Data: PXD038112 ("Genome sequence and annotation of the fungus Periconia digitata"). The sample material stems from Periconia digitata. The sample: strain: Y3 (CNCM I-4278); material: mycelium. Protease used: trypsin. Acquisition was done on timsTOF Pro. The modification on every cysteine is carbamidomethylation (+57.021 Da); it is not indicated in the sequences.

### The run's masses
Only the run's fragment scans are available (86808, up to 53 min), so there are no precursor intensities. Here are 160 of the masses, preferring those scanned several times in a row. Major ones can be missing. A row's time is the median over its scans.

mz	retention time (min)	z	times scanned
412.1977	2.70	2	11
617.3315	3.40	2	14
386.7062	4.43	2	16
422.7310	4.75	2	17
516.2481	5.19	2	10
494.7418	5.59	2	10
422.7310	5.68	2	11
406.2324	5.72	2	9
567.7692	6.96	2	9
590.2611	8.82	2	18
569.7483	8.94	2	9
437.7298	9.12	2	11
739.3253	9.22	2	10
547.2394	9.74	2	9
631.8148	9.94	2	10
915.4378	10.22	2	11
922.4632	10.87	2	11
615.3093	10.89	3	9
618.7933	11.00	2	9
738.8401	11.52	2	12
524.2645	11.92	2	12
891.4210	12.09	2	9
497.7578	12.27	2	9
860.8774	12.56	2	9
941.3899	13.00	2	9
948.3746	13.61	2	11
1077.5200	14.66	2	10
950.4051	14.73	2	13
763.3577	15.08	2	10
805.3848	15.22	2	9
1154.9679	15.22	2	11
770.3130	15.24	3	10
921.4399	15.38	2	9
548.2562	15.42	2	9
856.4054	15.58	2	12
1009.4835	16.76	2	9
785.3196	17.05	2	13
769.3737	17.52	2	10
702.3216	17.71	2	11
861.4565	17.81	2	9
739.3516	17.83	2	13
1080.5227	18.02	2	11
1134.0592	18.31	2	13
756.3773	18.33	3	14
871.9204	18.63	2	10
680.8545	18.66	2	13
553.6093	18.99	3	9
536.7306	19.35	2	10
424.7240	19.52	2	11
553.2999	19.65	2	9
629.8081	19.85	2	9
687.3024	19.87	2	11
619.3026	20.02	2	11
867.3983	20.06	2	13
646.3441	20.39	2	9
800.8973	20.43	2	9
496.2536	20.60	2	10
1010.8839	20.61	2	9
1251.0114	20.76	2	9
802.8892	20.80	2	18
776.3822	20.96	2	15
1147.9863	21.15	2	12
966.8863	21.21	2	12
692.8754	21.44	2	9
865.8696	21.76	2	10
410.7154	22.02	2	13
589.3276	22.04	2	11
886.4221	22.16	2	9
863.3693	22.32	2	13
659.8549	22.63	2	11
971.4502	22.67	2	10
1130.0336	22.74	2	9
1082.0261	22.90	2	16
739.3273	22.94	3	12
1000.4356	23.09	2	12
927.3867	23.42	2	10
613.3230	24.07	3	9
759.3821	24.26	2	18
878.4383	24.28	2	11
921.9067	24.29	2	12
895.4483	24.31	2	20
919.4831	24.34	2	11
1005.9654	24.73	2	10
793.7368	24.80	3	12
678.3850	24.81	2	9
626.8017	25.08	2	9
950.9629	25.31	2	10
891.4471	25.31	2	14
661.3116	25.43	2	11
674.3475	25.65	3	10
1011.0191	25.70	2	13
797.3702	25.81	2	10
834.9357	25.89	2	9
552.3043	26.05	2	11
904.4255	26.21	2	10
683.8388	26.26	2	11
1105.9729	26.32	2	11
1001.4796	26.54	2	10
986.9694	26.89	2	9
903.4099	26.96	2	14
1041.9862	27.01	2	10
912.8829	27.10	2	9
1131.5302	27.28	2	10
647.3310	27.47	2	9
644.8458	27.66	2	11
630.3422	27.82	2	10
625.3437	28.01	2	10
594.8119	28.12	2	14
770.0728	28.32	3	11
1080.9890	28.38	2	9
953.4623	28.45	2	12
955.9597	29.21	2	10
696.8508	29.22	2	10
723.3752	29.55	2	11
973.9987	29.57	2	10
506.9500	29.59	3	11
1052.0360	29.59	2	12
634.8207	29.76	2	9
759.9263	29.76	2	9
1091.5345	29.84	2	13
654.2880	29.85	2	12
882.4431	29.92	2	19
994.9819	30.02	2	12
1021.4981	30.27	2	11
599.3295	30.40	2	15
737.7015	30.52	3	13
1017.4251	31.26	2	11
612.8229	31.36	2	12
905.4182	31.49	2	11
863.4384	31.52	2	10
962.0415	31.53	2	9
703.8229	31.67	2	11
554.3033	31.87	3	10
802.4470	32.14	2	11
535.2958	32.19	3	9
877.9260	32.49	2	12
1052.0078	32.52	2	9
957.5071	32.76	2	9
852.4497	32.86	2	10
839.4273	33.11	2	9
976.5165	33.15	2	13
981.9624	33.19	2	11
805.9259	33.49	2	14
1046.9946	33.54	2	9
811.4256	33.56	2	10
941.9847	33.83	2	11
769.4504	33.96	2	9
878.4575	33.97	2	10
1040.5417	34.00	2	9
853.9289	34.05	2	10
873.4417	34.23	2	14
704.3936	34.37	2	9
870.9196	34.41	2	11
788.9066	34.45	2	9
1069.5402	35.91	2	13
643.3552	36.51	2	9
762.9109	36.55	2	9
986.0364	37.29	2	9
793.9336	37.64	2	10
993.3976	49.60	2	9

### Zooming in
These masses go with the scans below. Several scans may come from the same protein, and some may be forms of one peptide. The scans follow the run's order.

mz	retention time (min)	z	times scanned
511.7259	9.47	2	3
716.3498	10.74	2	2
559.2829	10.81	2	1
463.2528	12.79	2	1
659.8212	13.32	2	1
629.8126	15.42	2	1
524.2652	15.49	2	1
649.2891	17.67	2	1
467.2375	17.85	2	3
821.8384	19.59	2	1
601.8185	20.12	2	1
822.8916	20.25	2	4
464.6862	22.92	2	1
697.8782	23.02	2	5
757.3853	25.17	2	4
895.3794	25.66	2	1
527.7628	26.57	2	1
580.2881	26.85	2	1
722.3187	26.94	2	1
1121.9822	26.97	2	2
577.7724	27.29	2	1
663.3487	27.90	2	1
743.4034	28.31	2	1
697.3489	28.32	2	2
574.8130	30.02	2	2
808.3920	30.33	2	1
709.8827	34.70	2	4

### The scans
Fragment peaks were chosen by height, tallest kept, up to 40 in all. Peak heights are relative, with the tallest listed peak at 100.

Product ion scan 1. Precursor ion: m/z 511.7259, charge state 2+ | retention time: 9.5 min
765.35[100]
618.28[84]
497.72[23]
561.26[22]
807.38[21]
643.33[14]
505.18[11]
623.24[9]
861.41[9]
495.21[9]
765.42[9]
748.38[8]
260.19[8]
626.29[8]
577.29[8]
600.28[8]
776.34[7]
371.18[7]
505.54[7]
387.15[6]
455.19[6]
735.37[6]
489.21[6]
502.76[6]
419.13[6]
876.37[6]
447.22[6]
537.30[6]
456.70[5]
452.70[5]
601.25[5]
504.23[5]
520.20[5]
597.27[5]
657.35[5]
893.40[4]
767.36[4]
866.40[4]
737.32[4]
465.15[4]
Annotation: {"387.15": "int(GEEA)", "504.23": "y4", "561.26": "y5", "600.28": "y6-H2O", "601.25": "y6-NH3", "618.28": "y6", "765.35": "y7", "876.37": "y8-NH3", "893.40": "y8"}
Suggested sequence: EQFGGEEAR 0.99
From: methionine--tRNA ligase (PDIGIT_LOCUS11859, A0A9W4UMK2)

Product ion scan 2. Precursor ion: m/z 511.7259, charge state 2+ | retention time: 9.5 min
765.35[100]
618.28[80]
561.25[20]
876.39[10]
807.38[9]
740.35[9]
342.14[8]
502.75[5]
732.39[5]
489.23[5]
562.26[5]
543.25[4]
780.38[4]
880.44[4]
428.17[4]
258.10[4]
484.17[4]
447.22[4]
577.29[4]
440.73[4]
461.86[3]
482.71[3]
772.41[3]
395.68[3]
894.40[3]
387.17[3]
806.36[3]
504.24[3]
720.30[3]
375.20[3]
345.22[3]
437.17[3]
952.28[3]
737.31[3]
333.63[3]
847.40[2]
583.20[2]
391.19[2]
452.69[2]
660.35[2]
Same precursor as scan 1 and at about the same time. The peaks in common include that scan's y4, y6 and y7.
Annotation: {"375.20": "y3", "387.17": "b3-H2O", "504.24": "y4", "543.25": "y5-H2O", "618.28": "y6", "765.35": "y7", "876.39": "y8-NH3"}
Suggested sequence: EQFGGEEAR 0.99
From: methionine--tRNA ligase (PDIGIT_LOCUS11859, A0A9W4UMK2)

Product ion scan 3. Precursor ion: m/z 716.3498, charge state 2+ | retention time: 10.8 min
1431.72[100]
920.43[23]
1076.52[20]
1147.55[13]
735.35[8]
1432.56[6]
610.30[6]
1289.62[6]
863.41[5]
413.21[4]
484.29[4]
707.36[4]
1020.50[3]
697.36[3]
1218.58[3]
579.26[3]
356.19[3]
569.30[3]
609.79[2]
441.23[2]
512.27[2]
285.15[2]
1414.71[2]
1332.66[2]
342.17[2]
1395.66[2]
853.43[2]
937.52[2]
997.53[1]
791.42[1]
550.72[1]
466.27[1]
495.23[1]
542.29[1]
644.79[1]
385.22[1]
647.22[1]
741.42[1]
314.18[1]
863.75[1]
Annotation: {"356.19": "b5", "385.22": "a6", "413.21": "b6", "484.29": "a7", "512.27": "b7", "569.30": "b8", "579.26": "y5", "609.79": "y13 2+", "697.36": "b9", "735.35": "y7", "853.43": "b11", "863.41": "y8", "920.43": "y9", "1076.52": "y11", "1147.55": "y12", "1218.58": "y13", "1289.62": "y14"}
Suggested sequence: AAAAAGVGQGVESSEK 0.99
From: methionine--tRNA ligase (PDIGIT_LOCUS11859, A0A9W4UMK2)

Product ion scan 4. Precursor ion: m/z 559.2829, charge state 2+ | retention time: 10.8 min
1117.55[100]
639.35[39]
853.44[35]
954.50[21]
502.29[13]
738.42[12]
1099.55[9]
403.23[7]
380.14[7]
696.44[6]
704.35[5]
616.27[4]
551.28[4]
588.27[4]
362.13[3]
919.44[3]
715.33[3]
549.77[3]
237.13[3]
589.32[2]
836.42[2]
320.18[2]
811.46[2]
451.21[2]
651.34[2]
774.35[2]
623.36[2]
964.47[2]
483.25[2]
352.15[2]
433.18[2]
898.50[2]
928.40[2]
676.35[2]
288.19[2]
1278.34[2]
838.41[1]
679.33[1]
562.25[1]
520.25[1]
Annotation: {"237.13": "int(VH)", "320.18": "y5 2+", "352.15": "int(DVH)", "362.13": "b3-H2O", "380.14": "b3", "403.23": "y3", "502.29": "y4", "588.27": "a5", "616.27": "b5", "639.35": "y5", "715.33": "b6", "738.42": "y6", "836.42": "y7-NH3", "853.44": "y7", "954.50": "y8", "1117.55": "precursor"}
Suggested sequence: YTDVHVVER 0.99
From: Tr-type G domain-containing protein (PDIGIT_LOCUS2013, A0A9W4XQI6)

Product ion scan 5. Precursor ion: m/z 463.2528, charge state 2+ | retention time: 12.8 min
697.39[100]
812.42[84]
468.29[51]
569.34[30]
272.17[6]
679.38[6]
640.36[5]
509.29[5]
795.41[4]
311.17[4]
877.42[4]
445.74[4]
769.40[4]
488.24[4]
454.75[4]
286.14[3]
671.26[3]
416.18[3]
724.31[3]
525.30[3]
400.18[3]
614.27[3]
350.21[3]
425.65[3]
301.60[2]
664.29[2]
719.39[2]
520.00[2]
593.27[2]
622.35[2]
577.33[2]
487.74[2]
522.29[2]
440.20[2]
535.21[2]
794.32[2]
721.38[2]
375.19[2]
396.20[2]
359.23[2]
Annotation: {"272.17": "y2", "286.14": "b3", "440.20": "b5-H2O", "454.75": "precursor-NH3 2+", "468.29": "y4", "569.34": "y5", "622.35": "y6-H2O", "640.36": "y6", "679.38": "y7-H2O", "697.39": "y7", "795.41": "y8-NH3", "812.42": "y8"}
Suggested sequence: LDGATPVPR 0.99
From: methionine--tRNA ligase (PDIGIT_LOCUS11859, A0A9W4UMK2)

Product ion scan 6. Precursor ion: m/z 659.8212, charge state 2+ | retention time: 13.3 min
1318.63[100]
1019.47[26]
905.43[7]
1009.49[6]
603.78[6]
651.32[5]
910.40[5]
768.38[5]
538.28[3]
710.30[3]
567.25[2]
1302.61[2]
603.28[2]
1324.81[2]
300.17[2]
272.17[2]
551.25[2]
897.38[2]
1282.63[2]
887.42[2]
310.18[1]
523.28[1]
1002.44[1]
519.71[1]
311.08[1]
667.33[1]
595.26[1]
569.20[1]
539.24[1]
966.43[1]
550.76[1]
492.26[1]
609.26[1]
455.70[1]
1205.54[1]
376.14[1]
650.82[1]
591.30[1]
Annotation: {"272.17": "a2", "300.17": "b2", "310.18": "y2", "455.70": "b7 2+", "538.28": "y4", "603.28": "y9 2+", "650.82": "precursor-H2O 2+", "651.32": "precursor-NH3 2+", "667.33": "y5", "768.38": "y6", "887.42": "y7-H2O", "905.43": "y7", "910.40": "b7", "1002.44": "y8-NH3", "1009.49": "b8", "1019.47": "y8", "1205.54": "y9", "1318.63": "precursor"}
Suggested sequence: IWNHTEEVYK 0.99
From: NAD(P)-binding protein (PDIGIT_LOCUS8755, A0A9W4UGT4)

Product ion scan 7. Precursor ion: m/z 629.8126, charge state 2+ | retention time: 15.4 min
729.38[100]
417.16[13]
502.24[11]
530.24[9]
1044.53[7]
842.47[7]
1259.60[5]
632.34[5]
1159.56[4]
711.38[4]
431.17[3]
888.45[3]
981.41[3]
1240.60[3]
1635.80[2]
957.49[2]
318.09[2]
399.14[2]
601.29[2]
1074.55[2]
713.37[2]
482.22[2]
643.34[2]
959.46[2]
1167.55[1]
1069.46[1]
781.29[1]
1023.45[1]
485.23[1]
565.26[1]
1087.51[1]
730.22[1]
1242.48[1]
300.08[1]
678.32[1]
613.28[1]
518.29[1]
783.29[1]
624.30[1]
Annotation: {"399.14": "b4-H2O", "417.16": "b4", "431.17": "int(DSDI)", "502.24": "a5", "518.29": "y5", "530.24": "b5", "632.34": "y7", "711.38": "y8-H2O", "729.38": "y8", "842.47": "y9", "957.49": "y10", "1044.53": "y11", "1159.56": "y12"}
Suggested sequence: VDSDIPGGVGNTK 0.99
From: Uncharacterized protein (PDIGIT_LOCUS10842, A0A9W4UN61)

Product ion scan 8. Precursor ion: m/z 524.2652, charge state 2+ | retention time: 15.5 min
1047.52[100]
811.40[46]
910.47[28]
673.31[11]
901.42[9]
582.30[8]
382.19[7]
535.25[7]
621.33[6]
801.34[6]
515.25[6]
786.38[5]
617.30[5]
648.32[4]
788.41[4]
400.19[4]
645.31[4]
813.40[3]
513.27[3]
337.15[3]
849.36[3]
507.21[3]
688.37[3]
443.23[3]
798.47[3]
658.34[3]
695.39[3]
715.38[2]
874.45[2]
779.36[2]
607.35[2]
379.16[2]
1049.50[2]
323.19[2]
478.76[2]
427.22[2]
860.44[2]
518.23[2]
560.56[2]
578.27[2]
Annotation: {"337.15": "b5 2+", "382.19": "b3-H2O", "513.27": "b4", "515.25": "precursor-H2O 2+", "518.23": "y4-NH3", "535.25": "y4", "648.32": "y5", "673.31": "b5", "786.38": "b6", "811.40": "y6", "901.42": "b7", "910.47": "y7", "1047.52": "precursor"}
Suggested sequence: HVYLCLDK 0.95
From: methionine--tRNA ligase (PDIGIT_LOCUS11859, A0A9W4UMK2)

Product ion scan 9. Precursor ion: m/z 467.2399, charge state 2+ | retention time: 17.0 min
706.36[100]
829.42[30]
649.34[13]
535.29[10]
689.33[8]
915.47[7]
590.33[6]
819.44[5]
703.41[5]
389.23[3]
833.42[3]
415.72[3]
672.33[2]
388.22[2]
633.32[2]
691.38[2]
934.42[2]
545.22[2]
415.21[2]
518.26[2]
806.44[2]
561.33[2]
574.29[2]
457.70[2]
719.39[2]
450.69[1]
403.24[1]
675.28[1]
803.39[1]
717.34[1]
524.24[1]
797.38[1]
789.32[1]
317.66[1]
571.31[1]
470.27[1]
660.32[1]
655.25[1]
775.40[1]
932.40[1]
Annotation: {"388.22": "y3", "518.26": "y4-NH3", "535.29": "y4", "649.34": "y5", "689.33": "y6-NH3", "706.36": "y6", "819.44": "y7"}
Suggested sequence: NLGNFVNR 0.90
From: methionine--tRNA ligase (PDIGIT_LOCUS11859, A0A9W4UMK2)

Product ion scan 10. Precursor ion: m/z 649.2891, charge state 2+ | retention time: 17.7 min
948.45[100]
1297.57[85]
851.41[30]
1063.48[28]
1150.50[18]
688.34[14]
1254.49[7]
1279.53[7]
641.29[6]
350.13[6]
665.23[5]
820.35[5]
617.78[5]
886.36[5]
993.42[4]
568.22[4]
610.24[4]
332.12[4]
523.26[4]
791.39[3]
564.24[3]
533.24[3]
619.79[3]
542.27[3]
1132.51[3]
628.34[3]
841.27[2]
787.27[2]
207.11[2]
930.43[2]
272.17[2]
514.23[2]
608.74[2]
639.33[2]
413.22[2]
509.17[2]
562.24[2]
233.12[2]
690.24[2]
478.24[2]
Annotation: {"332.12": "b3-H2O", "350.13": "b3", "523.26": "y4-H2O", "688.34": "y5", "851.41": "y6", "886.36": "b7", "930.43": "y7-H2O", "948.45": "y7", "1063.48": "y8", "1132.51": "y9-H2O", "1150.50": "y9", "1297.57": "precursor"}
Suggested sequence: FSDPYFEQHK 0.99
From: methionine--tRNA ligase (PDIGIT_LOCUS11859, A0A9W4UMK2)

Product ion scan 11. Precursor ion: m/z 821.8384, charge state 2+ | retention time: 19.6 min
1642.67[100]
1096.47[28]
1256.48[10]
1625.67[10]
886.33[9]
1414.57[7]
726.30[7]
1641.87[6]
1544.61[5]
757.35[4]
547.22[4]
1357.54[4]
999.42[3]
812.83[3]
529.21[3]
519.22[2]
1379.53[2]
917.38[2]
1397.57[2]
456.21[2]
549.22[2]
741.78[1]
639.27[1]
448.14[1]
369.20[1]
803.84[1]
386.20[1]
Annotation: {"519.22": "a5", "529.21": "b5-H2O", "547.22": "b5", "639.27": "y5", "726.30": "y6", "757.35": "b7", "812.83": "precursor-H2O 2+", "886.33": "y7", "917.38": "b8", "999.42": "y8", "1096.47": "y9", "1256.48": "y10", "1357.54": "y11", "1379.53": "b12-H2O", "1414.57": "y12", "1642.67": "precursor"}
Suggested sequence: VEGTCPLCSYDDAR 0.99
From: methionine--tRNA ligase (PDIGIT_LOCUS11859, A0A9W4UMK2)

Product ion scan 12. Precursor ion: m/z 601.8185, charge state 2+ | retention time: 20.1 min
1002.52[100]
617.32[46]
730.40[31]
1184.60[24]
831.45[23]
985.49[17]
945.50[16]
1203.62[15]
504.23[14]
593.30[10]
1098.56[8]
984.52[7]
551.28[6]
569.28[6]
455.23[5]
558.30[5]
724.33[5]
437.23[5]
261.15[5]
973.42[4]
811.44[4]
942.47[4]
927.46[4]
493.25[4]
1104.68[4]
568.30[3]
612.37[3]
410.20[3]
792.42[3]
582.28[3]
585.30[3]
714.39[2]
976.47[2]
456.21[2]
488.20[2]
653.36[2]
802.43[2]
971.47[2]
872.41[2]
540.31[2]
Annotation: {"261.15": "y2", "455.23": "b5-H2O", "456.21": "b5-NH3", "493.25": "y9-NH3 2+", "504.23": "y4", "558.30": "y10 2+", "568.30": "b6-H2O", "569.28": "b6-NH3", "593.30": "precursor-NH3 2+", "617.32": "y5", "730.40": "y6", "831.45": "y7", "945.50": "y8", "984.52": "y9-H2O", "985.49": "y9-NH3", "1002.52": "y9", "1098.56": "y10-NH3"}
Suggested sequence: SLGNTLLQDNK 0.99
From: methionine--tRNA ligase (PDIGIT_LOCUS11859, A0A9W4UMK2)

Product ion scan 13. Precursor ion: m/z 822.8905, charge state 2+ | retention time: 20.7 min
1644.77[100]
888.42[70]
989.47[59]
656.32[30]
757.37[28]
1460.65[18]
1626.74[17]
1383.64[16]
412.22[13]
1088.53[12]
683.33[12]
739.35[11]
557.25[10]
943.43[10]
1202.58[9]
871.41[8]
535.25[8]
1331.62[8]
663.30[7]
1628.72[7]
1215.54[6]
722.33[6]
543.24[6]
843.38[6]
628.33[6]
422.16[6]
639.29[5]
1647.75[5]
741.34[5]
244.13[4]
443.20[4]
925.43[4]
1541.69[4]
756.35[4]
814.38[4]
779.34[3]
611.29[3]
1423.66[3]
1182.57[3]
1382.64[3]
Annotation: {"244.13": "y2-H2O", "412.22": "int(NVTP)", "422.16": "y3", "443.20": "b4", "535.25": "y4", "557.25": "b5", "639.29": "b6-NH3", "656.32": "b6", "663.30": "y5", "722.33": "y12-NH3 2+", "739.35": "b7-H2O", "757.37": "b7", "814.38": "precursor-NH3 2+", "871.41": "y7-NH3", "888.42": "y7", "989.47": "y8", "1088.53": "y9", "1202.58": "y10", "1331.62": "y11", "1383.64": "b12", "1460.65": "y12", "1644.77": "precursor"}
Suggested sequence: AIEENVTPQQLCDK 0.99
From: methionine--tRNA ligase (PDIGIT_LOCUS11859, A0A9W4UMK2)

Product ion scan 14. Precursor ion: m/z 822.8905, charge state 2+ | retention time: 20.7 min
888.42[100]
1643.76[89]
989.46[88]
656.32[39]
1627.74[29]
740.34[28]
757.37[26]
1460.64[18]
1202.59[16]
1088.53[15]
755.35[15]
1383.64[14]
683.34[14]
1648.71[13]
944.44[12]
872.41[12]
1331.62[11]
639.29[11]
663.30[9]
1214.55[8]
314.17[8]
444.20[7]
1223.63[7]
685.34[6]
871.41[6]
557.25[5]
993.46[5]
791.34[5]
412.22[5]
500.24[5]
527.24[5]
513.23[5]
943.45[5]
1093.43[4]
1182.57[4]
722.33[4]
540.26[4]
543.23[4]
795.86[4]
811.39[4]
The same precursor as scan 13 and at about the same time. The peaks in common include scan 13's b12, y5, y7, y8, y9, y10, y11 and y12.
Annotation: {"314.17": "b3", "412.22": "int(NVTP)", "557.25": "b5", "639.29": "b6-NH3", "656.32": "b6", "663.30": "y5", "722.33": "y12-NH3 2+", "740.34": "b7-NH3", "757.37": "b7", "888.42": "y7", "989.46": "y8", "1088.53": "y9", "1202.59": "y10", "1223.63": "b11", "1331.62": "y11", "1383.64": "b12", "1460.64": "y12"}
Suggested sequence: AIEENVTPQQLCDK 0.99
From: methionine--tRNA ligase (PDIGIT_LOCUS11859, A0A9W4UMK2)

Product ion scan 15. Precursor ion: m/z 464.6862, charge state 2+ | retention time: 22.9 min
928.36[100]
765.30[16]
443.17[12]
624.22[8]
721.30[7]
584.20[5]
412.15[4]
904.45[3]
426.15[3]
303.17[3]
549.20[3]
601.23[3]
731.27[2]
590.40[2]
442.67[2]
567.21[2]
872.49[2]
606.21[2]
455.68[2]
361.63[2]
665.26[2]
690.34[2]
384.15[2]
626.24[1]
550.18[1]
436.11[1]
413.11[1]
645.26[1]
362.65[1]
Annotation: {"455.68": "precursor-H2O 2+", "765.30": "y6"}
Suggested sequence: YENEDMK 0.35
From: Scytalone dehydratase-like domain-containing protein (PDIGIT_LOCUS5035, A0A9W4XT93), if the peptide is right

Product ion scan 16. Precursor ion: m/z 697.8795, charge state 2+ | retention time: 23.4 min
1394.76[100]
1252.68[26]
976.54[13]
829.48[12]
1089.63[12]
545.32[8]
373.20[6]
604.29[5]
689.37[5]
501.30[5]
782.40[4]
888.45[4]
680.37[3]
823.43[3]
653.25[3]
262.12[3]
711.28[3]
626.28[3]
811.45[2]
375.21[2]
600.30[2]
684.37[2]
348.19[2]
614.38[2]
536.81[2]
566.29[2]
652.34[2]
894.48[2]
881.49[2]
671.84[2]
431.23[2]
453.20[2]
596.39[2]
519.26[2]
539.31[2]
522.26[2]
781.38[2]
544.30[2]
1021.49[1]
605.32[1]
Annotation: {"348.19": "int(AYL)", "501.30": "y4", "536.81": "y9-NH3 2+", "545.32": "y9 2+", "566.29": "b5", "614.38": "y5", "689.37": "precursor-NH3 2+", "781.38": "b7", "811.45": "y7-H2O", "829.48": "y7", "894.48": "b8", "976.54": "y8", "1089.63": "y9", "1252.68": "y10", "1394.76": "precursor"}
Suggested sequence: AAYLFSQIKPEK 0.99
From: methionine--tRNA ligase (PDIGIT_LOCUS11859, A0A9W4UMK2)

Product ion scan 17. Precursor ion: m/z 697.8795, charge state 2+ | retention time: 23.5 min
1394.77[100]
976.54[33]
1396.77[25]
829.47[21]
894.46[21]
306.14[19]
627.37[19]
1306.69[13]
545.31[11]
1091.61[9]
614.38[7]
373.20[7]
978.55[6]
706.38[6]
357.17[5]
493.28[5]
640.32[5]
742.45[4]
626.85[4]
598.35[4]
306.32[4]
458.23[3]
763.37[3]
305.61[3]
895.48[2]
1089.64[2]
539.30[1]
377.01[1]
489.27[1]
The same precursor as scan 16 and at about the same time. Shared peaks include that scan's y5, y7, y8, y9 and y9 2+.
Annotation: {"306.14": "b3", "373.20": "y3", "545.31": "y9 2+", "614.38": "y5", "626.85": "y10 2+", "742.45": "y6", "763.37": "b7-H2O", "829.47": "y7", "894.46": "b8", "976.54": "y8", "1089.64": "y9", "1306.69": "y11-NH3"}
Suggested sequence: AAYLFSQIKPEK 0.99
From: methionine--tRNA ligase (PDIGIT_LOCUS11859, A0A9W4UMK2)

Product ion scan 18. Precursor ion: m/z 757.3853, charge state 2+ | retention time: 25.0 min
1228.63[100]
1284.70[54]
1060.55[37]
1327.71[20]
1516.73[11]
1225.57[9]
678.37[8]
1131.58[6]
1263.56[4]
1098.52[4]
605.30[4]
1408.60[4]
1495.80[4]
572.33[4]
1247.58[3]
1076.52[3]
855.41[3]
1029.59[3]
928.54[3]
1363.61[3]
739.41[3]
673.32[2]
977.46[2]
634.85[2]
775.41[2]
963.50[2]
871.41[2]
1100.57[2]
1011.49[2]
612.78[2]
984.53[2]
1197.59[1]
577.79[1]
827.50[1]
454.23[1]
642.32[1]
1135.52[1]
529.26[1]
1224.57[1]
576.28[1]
Annotation: {"454.23": "b5", "775.41": "y7", "963.50": "y9", "1060.55": "y10", "1131.58": "y11", "1228.63": "y12", "1327.71": "y13"}
Suggested sequence: GEVPAPSTAVEEVTK 0.90
From: methionine--tRNA ligase (PDIGIT_LOCUS11859, A0A9W4UMK2)

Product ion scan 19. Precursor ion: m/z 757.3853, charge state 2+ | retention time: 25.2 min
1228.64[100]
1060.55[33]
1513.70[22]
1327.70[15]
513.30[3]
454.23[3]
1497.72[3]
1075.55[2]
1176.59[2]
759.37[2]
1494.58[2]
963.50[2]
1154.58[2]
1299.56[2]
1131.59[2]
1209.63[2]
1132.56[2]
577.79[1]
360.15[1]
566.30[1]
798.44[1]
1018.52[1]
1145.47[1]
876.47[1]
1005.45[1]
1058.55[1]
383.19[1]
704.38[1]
The same precursor as scan 18 and at about the same time. The peaks in common include that scan's b5, y9, y10, y11, y12 and y13.
Annotation: {"383.19": "b4", "454.23": "b5", "566.30": "y11 2+", "704.38": "y6", "876.47": "y8", "963.50": "y9", "1060.55": "y10", "1131.59": "y11", "1228.64": "y12", "1327.70": "y13"}
Suggested sequence: GEVPAPSTAVEEVTK 0.99
From: methionine--tRNA ligase (PDIGIT_LOCUS11859, A0A9W4UMK2)

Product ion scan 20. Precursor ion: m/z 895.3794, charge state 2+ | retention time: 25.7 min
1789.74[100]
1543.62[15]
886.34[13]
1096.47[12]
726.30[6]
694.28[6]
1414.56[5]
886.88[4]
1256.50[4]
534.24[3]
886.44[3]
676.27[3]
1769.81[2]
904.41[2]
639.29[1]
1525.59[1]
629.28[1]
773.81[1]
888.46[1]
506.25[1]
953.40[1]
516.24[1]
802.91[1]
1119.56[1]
Against scan 11, this peptide measures about 147.08 Da heavier. Shared peaks include scan 11's y6, y7, y9, y10 and y12. Moved by the same mass: scan 11's b7 to 904.41 (b8 here).
Annotation: {"516.24": "b5-H2O", "534.24": "b5", "676.27": "b6-H2O", "694.28": "b6", "726.30": "y6", "886.34": "y7", "886.88": "precursor-NH3 2+", "904.41": "b8", "1096.47": "y9", "1256.50": "y10", "1414.56": "y12", "1525.59": "y13-H2O", "1543.62": "y13", "1789.74": "precursor"}
Suggested sequence: FVEGTCPLCSYDDAR 0.90
From: methionine--tRNA ligase (PDIGIT_LOCUS11859, A0A9W4UMK2)

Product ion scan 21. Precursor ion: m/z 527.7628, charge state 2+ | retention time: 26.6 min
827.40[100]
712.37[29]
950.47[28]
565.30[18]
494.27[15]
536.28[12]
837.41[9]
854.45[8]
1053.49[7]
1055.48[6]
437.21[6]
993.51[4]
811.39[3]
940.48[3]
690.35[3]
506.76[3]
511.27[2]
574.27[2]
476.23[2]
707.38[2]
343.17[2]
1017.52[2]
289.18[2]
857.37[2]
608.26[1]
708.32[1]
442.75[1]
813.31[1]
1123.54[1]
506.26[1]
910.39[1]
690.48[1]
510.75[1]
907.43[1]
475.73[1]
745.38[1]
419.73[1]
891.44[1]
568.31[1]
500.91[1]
Annotation: -
Suggested sequence: unknown

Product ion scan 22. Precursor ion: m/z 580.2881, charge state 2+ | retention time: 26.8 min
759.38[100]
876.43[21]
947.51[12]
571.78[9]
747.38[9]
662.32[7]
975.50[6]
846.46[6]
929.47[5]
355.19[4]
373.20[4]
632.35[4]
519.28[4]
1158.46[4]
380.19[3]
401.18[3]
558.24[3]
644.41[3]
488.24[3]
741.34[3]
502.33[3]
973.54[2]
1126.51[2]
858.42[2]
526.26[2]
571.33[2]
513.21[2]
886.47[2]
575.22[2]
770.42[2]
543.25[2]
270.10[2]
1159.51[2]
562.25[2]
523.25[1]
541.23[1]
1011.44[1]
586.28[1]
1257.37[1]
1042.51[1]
Annotation: {"380.19": "y6 2+", "401.18": "int(DVW)", "571.78": "precursor-NH3 2+", "662.32": "y5", "759.38": "y6", "929.47": "y8"}
Suggested sequence: ETGIPSDVWR 0.90
From: methionine--tRNA ligase (PDIGIT_LOCUS11859, A0A9W4UMK2)

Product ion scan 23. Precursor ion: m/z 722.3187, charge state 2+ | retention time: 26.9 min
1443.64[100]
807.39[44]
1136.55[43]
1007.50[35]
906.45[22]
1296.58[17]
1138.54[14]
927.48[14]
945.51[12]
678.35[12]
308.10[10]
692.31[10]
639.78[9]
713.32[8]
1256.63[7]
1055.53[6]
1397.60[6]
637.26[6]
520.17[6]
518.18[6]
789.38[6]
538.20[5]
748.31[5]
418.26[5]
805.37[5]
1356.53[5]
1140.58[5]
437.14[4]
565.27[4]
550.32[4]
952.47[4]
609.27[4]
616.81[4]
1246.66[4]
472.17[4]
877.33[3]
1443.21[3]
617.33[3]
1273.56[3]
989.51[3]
Annotation: {"308.10": "b2", "418.26": "y4", "437.14": "b3", "520.17": "b4-H2O", "538.20": "b4", "609.27": "a5", "637.26": "b5", "639.78": "y11-H2O 2+", "678.35": "y6", "713.32": "precursor-H2O 2+", "748.31": "b6-H2O", "789.38": "y7-H2O", "807.39": "y7", "877.33": "b7-H2O", "906.45": "y8", "989.51": "y9-H2O", "1007.50": "y9", "1136.55": "y10", "1296.58": "y11", "1443.64": "precursor"}
Suggested sequence: FCETVEEMSAIK 0.99
From: Tr-type G domain-containing protein (PDIGIT_LOCUS2013, A0A9W4XQI6)

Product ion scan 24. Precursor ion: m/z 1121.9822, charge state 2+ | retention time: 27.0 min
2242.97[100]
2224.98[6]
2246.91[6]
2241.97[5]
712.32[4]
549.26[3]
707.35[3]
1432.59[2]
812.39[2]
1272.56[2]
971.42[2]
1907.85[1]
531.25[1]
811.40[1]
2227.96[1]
Annotation: {"531.25": "b5-H2O", "549.26": "b5", "707.35": "y7", "712.32": "b6", "811.40": "b7", "971.42": "b8", "1272.56": "y12", "1432.59": "y13", "2242.97": "precursor"}
Suggested sequence: GYNTLYVCGTDEYGTATETK 0.90
From: methionine--tRNA ligase (PDIGIT_LOCUS11859, A0A9W4UMK2)

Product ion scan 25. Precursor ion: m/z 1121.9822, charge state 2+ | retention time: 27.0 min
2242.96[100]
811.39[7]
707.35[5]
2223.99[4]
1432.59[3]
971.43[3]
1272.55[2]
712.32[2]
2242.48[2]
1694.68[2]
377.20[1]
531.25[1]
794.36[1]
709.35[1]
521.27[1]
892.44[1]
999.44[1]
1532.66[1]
Same precursor as scan 24 and at about the same time. Recurring here: scan 24's b6, b7, b8, y7, y12 and y13.
Annotation: {"377.20": "y3", "531.25": "b5-H2O", "707.35": "y7", "712.32": "b6", "794.36": "b7-NH3", "811.39": "b7", "971.43": "b8", "999.44": "y9", "1272.55": "y12", "1432.59": "y13", "1694.68": "b15", "2242.96": "precursor"}
Suggested sequence: GYNTLYVCGTDEYGTATETK 0.90
From: methionine--tRNA ligase (PDIGIT_LOCUS11859, A0A9W4UMK2)

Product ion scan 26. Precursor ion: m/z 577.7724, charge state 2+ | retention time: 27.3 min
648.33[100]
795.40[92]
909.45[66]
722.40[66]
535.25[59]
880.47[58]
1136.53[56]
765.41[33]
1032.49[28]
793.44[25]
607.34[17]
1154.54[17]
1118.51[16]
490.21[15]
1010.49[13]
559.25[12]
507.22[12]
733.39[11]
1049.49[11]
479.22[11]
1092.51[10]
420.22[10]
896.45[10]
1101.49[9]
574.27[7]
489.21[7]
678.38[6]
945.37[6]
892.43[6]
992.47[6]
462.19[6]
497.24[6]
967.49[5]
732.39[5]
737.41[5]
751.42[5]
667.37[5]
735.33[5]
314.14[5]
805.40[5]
Annotation: -
Suggested sequence: unidentified

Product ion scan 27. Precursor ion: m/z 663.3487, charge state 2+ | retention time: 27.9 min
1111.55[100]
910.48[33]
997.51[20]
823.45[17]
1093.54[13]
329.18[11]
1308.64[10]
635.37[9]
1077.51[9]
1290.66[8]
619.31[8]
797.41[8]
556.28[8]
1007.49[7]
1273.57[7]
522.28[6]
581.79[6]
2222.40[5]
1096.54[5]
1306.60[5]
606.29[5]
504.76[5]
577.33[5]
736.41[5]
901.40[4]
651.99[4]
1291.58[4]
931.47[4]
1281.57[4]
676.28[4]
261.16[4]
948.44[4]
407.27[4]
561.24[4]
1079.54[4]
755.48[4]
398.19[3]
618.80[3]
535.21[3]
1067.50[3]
Annotation: {"329.18": "b3", "398.19": "b4-H2O", "407.27": "y3", "522.28": "y4", "556.28": "y10 2+", "635.37": "y5", "736.41": "y6", "823.45": "y7", "901.40": "b9-H2O", "910.48": "y8", "997.51": "y9", "1093.54": "y10-H2O", "1111.55": "y10"}
Suggested sequence: TINSSSTIDFIK 0.99
From: NAD(P)-binding protein (PDIGIT_LOCUS8755, A0A9W4UGT4)

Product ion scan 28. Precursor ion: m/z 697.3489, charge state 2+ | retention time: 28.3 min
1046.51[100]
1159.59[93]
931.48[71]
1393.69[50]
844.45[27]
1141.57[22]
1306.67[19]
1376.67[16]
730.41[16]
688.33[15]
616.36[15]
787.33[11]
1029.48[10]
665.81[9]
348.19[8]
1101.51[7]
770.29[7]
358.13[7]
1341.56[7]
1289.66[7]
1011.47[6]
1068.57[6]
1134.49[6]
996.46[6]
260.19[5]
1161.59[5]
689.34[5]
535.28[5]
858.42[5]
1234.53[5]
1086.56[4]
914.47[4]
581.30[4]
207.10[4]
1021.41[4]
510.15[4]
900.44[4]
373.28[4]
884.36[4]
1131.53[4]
Annotation: {"260.19": "y2", "348.19": "b3", "358.13": "int(NNE)", "373.28": "y3", "616.36": "y5", "730.41": "y6", "844.45": "y7", "914.47": "y8-NH3", "931.48": "y8", "1021.41": "b9", "1029.48": "y9-NH3", "1046.51": "y9", "1134.49": "b10", "1141.57": "y10-H2O", "1159.59": "y10", "1289.66": "y11-NH3", "1306.67": "y11", "1393.69": "precursor"}
Suggested sequence: SFIDSNNNELLK 0.99
From: methionine--tRNA ligase (PDIGIT_LOCUS11859, A0A9W4UMK2)

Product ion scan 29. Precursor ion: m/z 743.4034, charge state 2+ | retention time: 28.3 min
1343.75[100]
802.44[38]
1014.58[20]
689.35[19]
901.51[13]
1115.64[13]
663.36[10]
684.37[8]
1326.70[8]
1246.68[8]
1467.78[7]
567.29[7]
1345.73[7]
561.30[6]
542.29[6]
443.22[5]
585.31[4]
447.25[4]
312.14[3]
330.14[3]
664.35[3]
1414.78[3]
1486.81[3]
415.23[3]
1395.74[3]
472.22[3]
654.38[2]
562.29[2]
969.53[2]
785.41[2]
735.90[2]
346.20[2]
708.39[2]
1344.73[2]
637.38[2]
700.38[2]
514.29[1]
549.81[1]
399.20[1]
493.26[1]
Annotation: {"312.14": "int(PMT-H2O)", "330.14": "int(PMT)", "346.20": "y3", "447.25": "y4", "472.22": "b5", "549.81": "y10-NH3 2+", "561.30": "y5", "567.29": "b6-H2O", "585.31": "b6", "663.36": "y12-H2O 2+", "684.37": "b7", "689.35": "y6", "785.41": "y7-NH3", "802.44": "y7", "901.51": "y8", "1014.58": "y9", "1115.64": "y10", "1246.68": "y11", "1326.70": "y12-NH3", "1343.75": "y12", "1414.78": "y13"}
Suggested sequence: AAPMTLVLQNTAQK 0.99
From: Tr-type G domain-containing protein (PDIGIT_LOCUS2013, A0A9W4XQI6)

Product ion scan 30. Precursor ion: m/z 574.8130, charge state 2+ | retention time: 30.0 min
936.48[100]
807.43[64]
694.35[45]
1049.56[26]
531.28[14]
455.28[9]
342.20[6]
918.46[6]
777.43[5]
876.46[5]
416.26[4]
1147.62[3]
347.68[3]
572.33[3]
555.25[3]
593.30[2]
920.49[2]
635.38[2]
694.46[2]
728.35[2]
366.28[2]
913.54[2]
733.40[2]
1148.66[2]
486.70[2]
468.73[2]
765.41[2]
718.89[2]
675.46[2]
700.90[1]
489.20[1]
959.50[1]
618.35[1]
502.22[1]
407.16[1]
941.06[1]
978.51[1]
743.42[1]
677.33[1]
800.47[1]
Annotation: {"342.20": "b3", "347.68": "y5 2+", "416.26": "y3", "455.28": "b4", "468.73": "y7 2+", "531.28": "y4", "618.35": "b5", "677.33": "y5-NH3", "694.35": "y5", "807.43": "y6", "918.46": "y7-H2O", "936.48": "y7", "1049.56": "y8"}
Suggested sequence: VLELYDQLR 0.99
From: Centromere protein H C-terminal domain-containing protein (PDIGIT_LOCUS13638, A0A9W4XYU1)

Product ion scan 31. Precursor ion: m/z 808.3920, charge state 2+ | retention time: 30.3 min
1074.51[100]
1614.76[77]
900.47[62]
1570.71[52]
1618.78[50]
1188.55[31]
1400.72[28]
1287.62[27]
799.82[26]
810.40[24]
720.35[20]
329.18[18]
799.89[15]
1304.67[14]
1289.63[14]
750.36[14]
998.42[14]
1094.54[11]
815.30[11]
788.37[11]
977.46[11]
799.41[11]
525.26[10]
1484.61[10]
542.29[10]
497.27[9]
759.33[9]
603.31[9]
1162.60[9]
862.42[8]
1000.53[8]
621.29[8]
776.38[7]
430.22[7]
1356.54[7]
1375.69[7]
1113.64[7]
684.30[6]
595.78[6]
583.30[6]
Annotation: {"329.18": "b3", "525.26": "b5-NH3", "542.29": "b5", "799.41": "precursor-H2O 2+", "799.89": "precursor-NH3 2+", "862.42": "y7", "977.46": "y8", "1074.51": "y9", "1188.55": "y10", "1287.62": "y11", "1400.72": "y12"}
Suggested sequence: SQIVNPDLCDDVLK 0.90
From: Mitochondrial transcription factor 1 (PDIGIT_LOCUS11595, A0A9W4XXT8)

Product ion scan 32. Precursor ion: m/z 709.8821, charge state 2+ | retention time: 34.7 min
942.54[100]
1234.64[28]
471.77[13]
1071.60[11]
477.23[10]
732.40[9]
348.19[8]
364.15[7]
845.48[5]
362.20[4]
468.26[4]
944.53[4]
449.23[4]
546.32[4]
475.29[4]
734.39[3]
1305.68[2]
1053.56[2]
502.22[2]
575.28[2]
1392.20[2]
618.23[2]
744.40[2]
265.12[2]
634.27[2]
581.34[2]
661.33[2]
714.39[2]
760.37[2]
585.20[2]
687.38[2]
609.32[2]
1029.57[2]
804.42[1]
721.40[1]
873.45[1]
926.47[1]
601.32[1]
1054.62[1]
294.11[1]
Annotation: -
Suggested sequence: unknown

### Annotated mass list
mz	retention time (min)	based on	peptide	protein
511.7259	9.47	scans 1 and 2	EQFGGEEAR	methionine--tRNA ligase (A0A9W4UMK2)
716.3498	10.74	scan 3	AAAAAGVGQGVESSEK	methionine--tRNA ligase (A0A9W4UMK2)
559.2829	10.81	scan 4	YTDVHVVER	Tr-type G domain-containing protein (A0A9W4XQI6)
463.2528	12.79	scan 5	LDGATPVPR	methionine--tRNA ligase (A0A9W4UMK2)
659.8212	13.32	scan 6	IWNHTEEVYK	NAD(P)-binding protein (A0A9W4UGT4)
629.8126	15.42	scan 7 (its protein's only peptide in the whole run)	VDSDIPGGVGNTK	Uncharacterized protein (A0A9W4UN61) (rests on one peptide)
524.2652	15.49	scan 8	HVYLCLDK	methionine--tRNA ligase (A0A9W4UMK2)
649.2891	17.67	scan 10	FSDPYFEQHK	methionine--tRNA ligase (A0A9W4UMK2)
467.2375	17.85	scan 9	NLGNFVNR	methionine--tRNA ligase (A0A9W4UMK2)
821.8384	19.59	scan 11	VEGTCPLCSYDDAR	methionine--tRNA ligase (A0A9W4UMK2)
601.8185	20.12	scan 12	SLGNTLLQDNK	methionine--tRNA ligase (A0A9W4UMK2)
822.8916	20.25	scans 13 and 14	AIEENVTPQQLCDK	methionine--tRNA ligase (A0A9W4UMK2)
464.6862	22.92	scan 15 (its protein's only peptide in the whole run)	YENEDMK (only a guess)	Scytalone dehydratase-like domain-containing protein (A0A9W4XT93), if the peptide is right (rests on one peptide)
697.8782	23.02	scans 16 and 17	AAYLFSQIKPEK	methionine--tRNA ligase (A0A9W4UMK2)
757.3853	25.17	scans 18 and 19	GEVPAPSTAVEEVTK	methionine--tRNA ligase (A0A9W4UMK2)
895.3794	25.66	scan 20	FVEGTCPLCSYDDAR	methionine--tRNA ligase (A0A9W4UMK2)
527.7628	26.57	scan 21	not assigned	-
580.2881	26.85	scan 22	ETGIPSDVWR	methionine--tRNA ligase (A0A9W4UMK2)
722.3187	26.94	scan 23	FCETVEEMSAIK	Tr-type G domain-containing protein (A0A9W4XQI6)
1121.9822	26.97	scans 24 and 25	GYNTLYVCGTDEYGTATETK	methionine--tRNA ligase (A0A9W4UMK2)
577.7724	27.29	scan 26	not assigned	-
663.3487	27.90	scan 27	TINSSSTIDFIK	NAD(P)-binding protein (A0A9W4UGT4)
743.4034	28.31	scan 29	AAPMTLVLQNTAQK	Tr-type G domain-containing protein (A0A9W4XQI6)
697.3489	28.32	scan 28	SFIDSNNNELLK	methionine--tRNA ligase (A0A9W4UMK2)
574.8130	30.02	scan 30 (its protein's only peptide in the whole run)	VLELYDQLR	Centromere protein H C-terminal domain-containing protein (A0A9W4XYU1) (rests on one peptide)
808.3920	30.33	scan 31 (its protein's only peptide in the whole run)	SQIVNPDLCDDVLK	Mitochondrial transcription factor 1 (A0A9W4XXT8) (rests on one peptide)
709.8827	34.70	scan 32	not assigned	-

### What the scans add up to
- Scans 1, 2, 3, 5, 8, 9, 10, 11, 12, 13, 14, 16, 17, 18, 19, 20, 22, 24, 25 and 28: 15 peptides of methionine--tRNA ligase (PDIGIT_LOCUS11859, A0A9W4UMK2). These scans cover residues 53-86, 151-165, 188-196, 200-207, 360-369, 388-407, 427-436, 467-477, 548-559, 565-573, 598-613 and 617-631 of its 641 residues.
- Scans 4, 23 and 29: 3 peptides of Tr-type G domain-containing protein (PDIGIT_LOCUS2013, A0A9W4XQI6). These scans cover residues 175-183, 191-204 and 687-698 of its 996 residues.
- Scans 6 and 27: 2 peptides of NAD(P)-binding protein (PDIGIT_LOCUS8755, A0A9W4UGT4). These scans cover residues 80-91 and 327-336 of its 345 residues.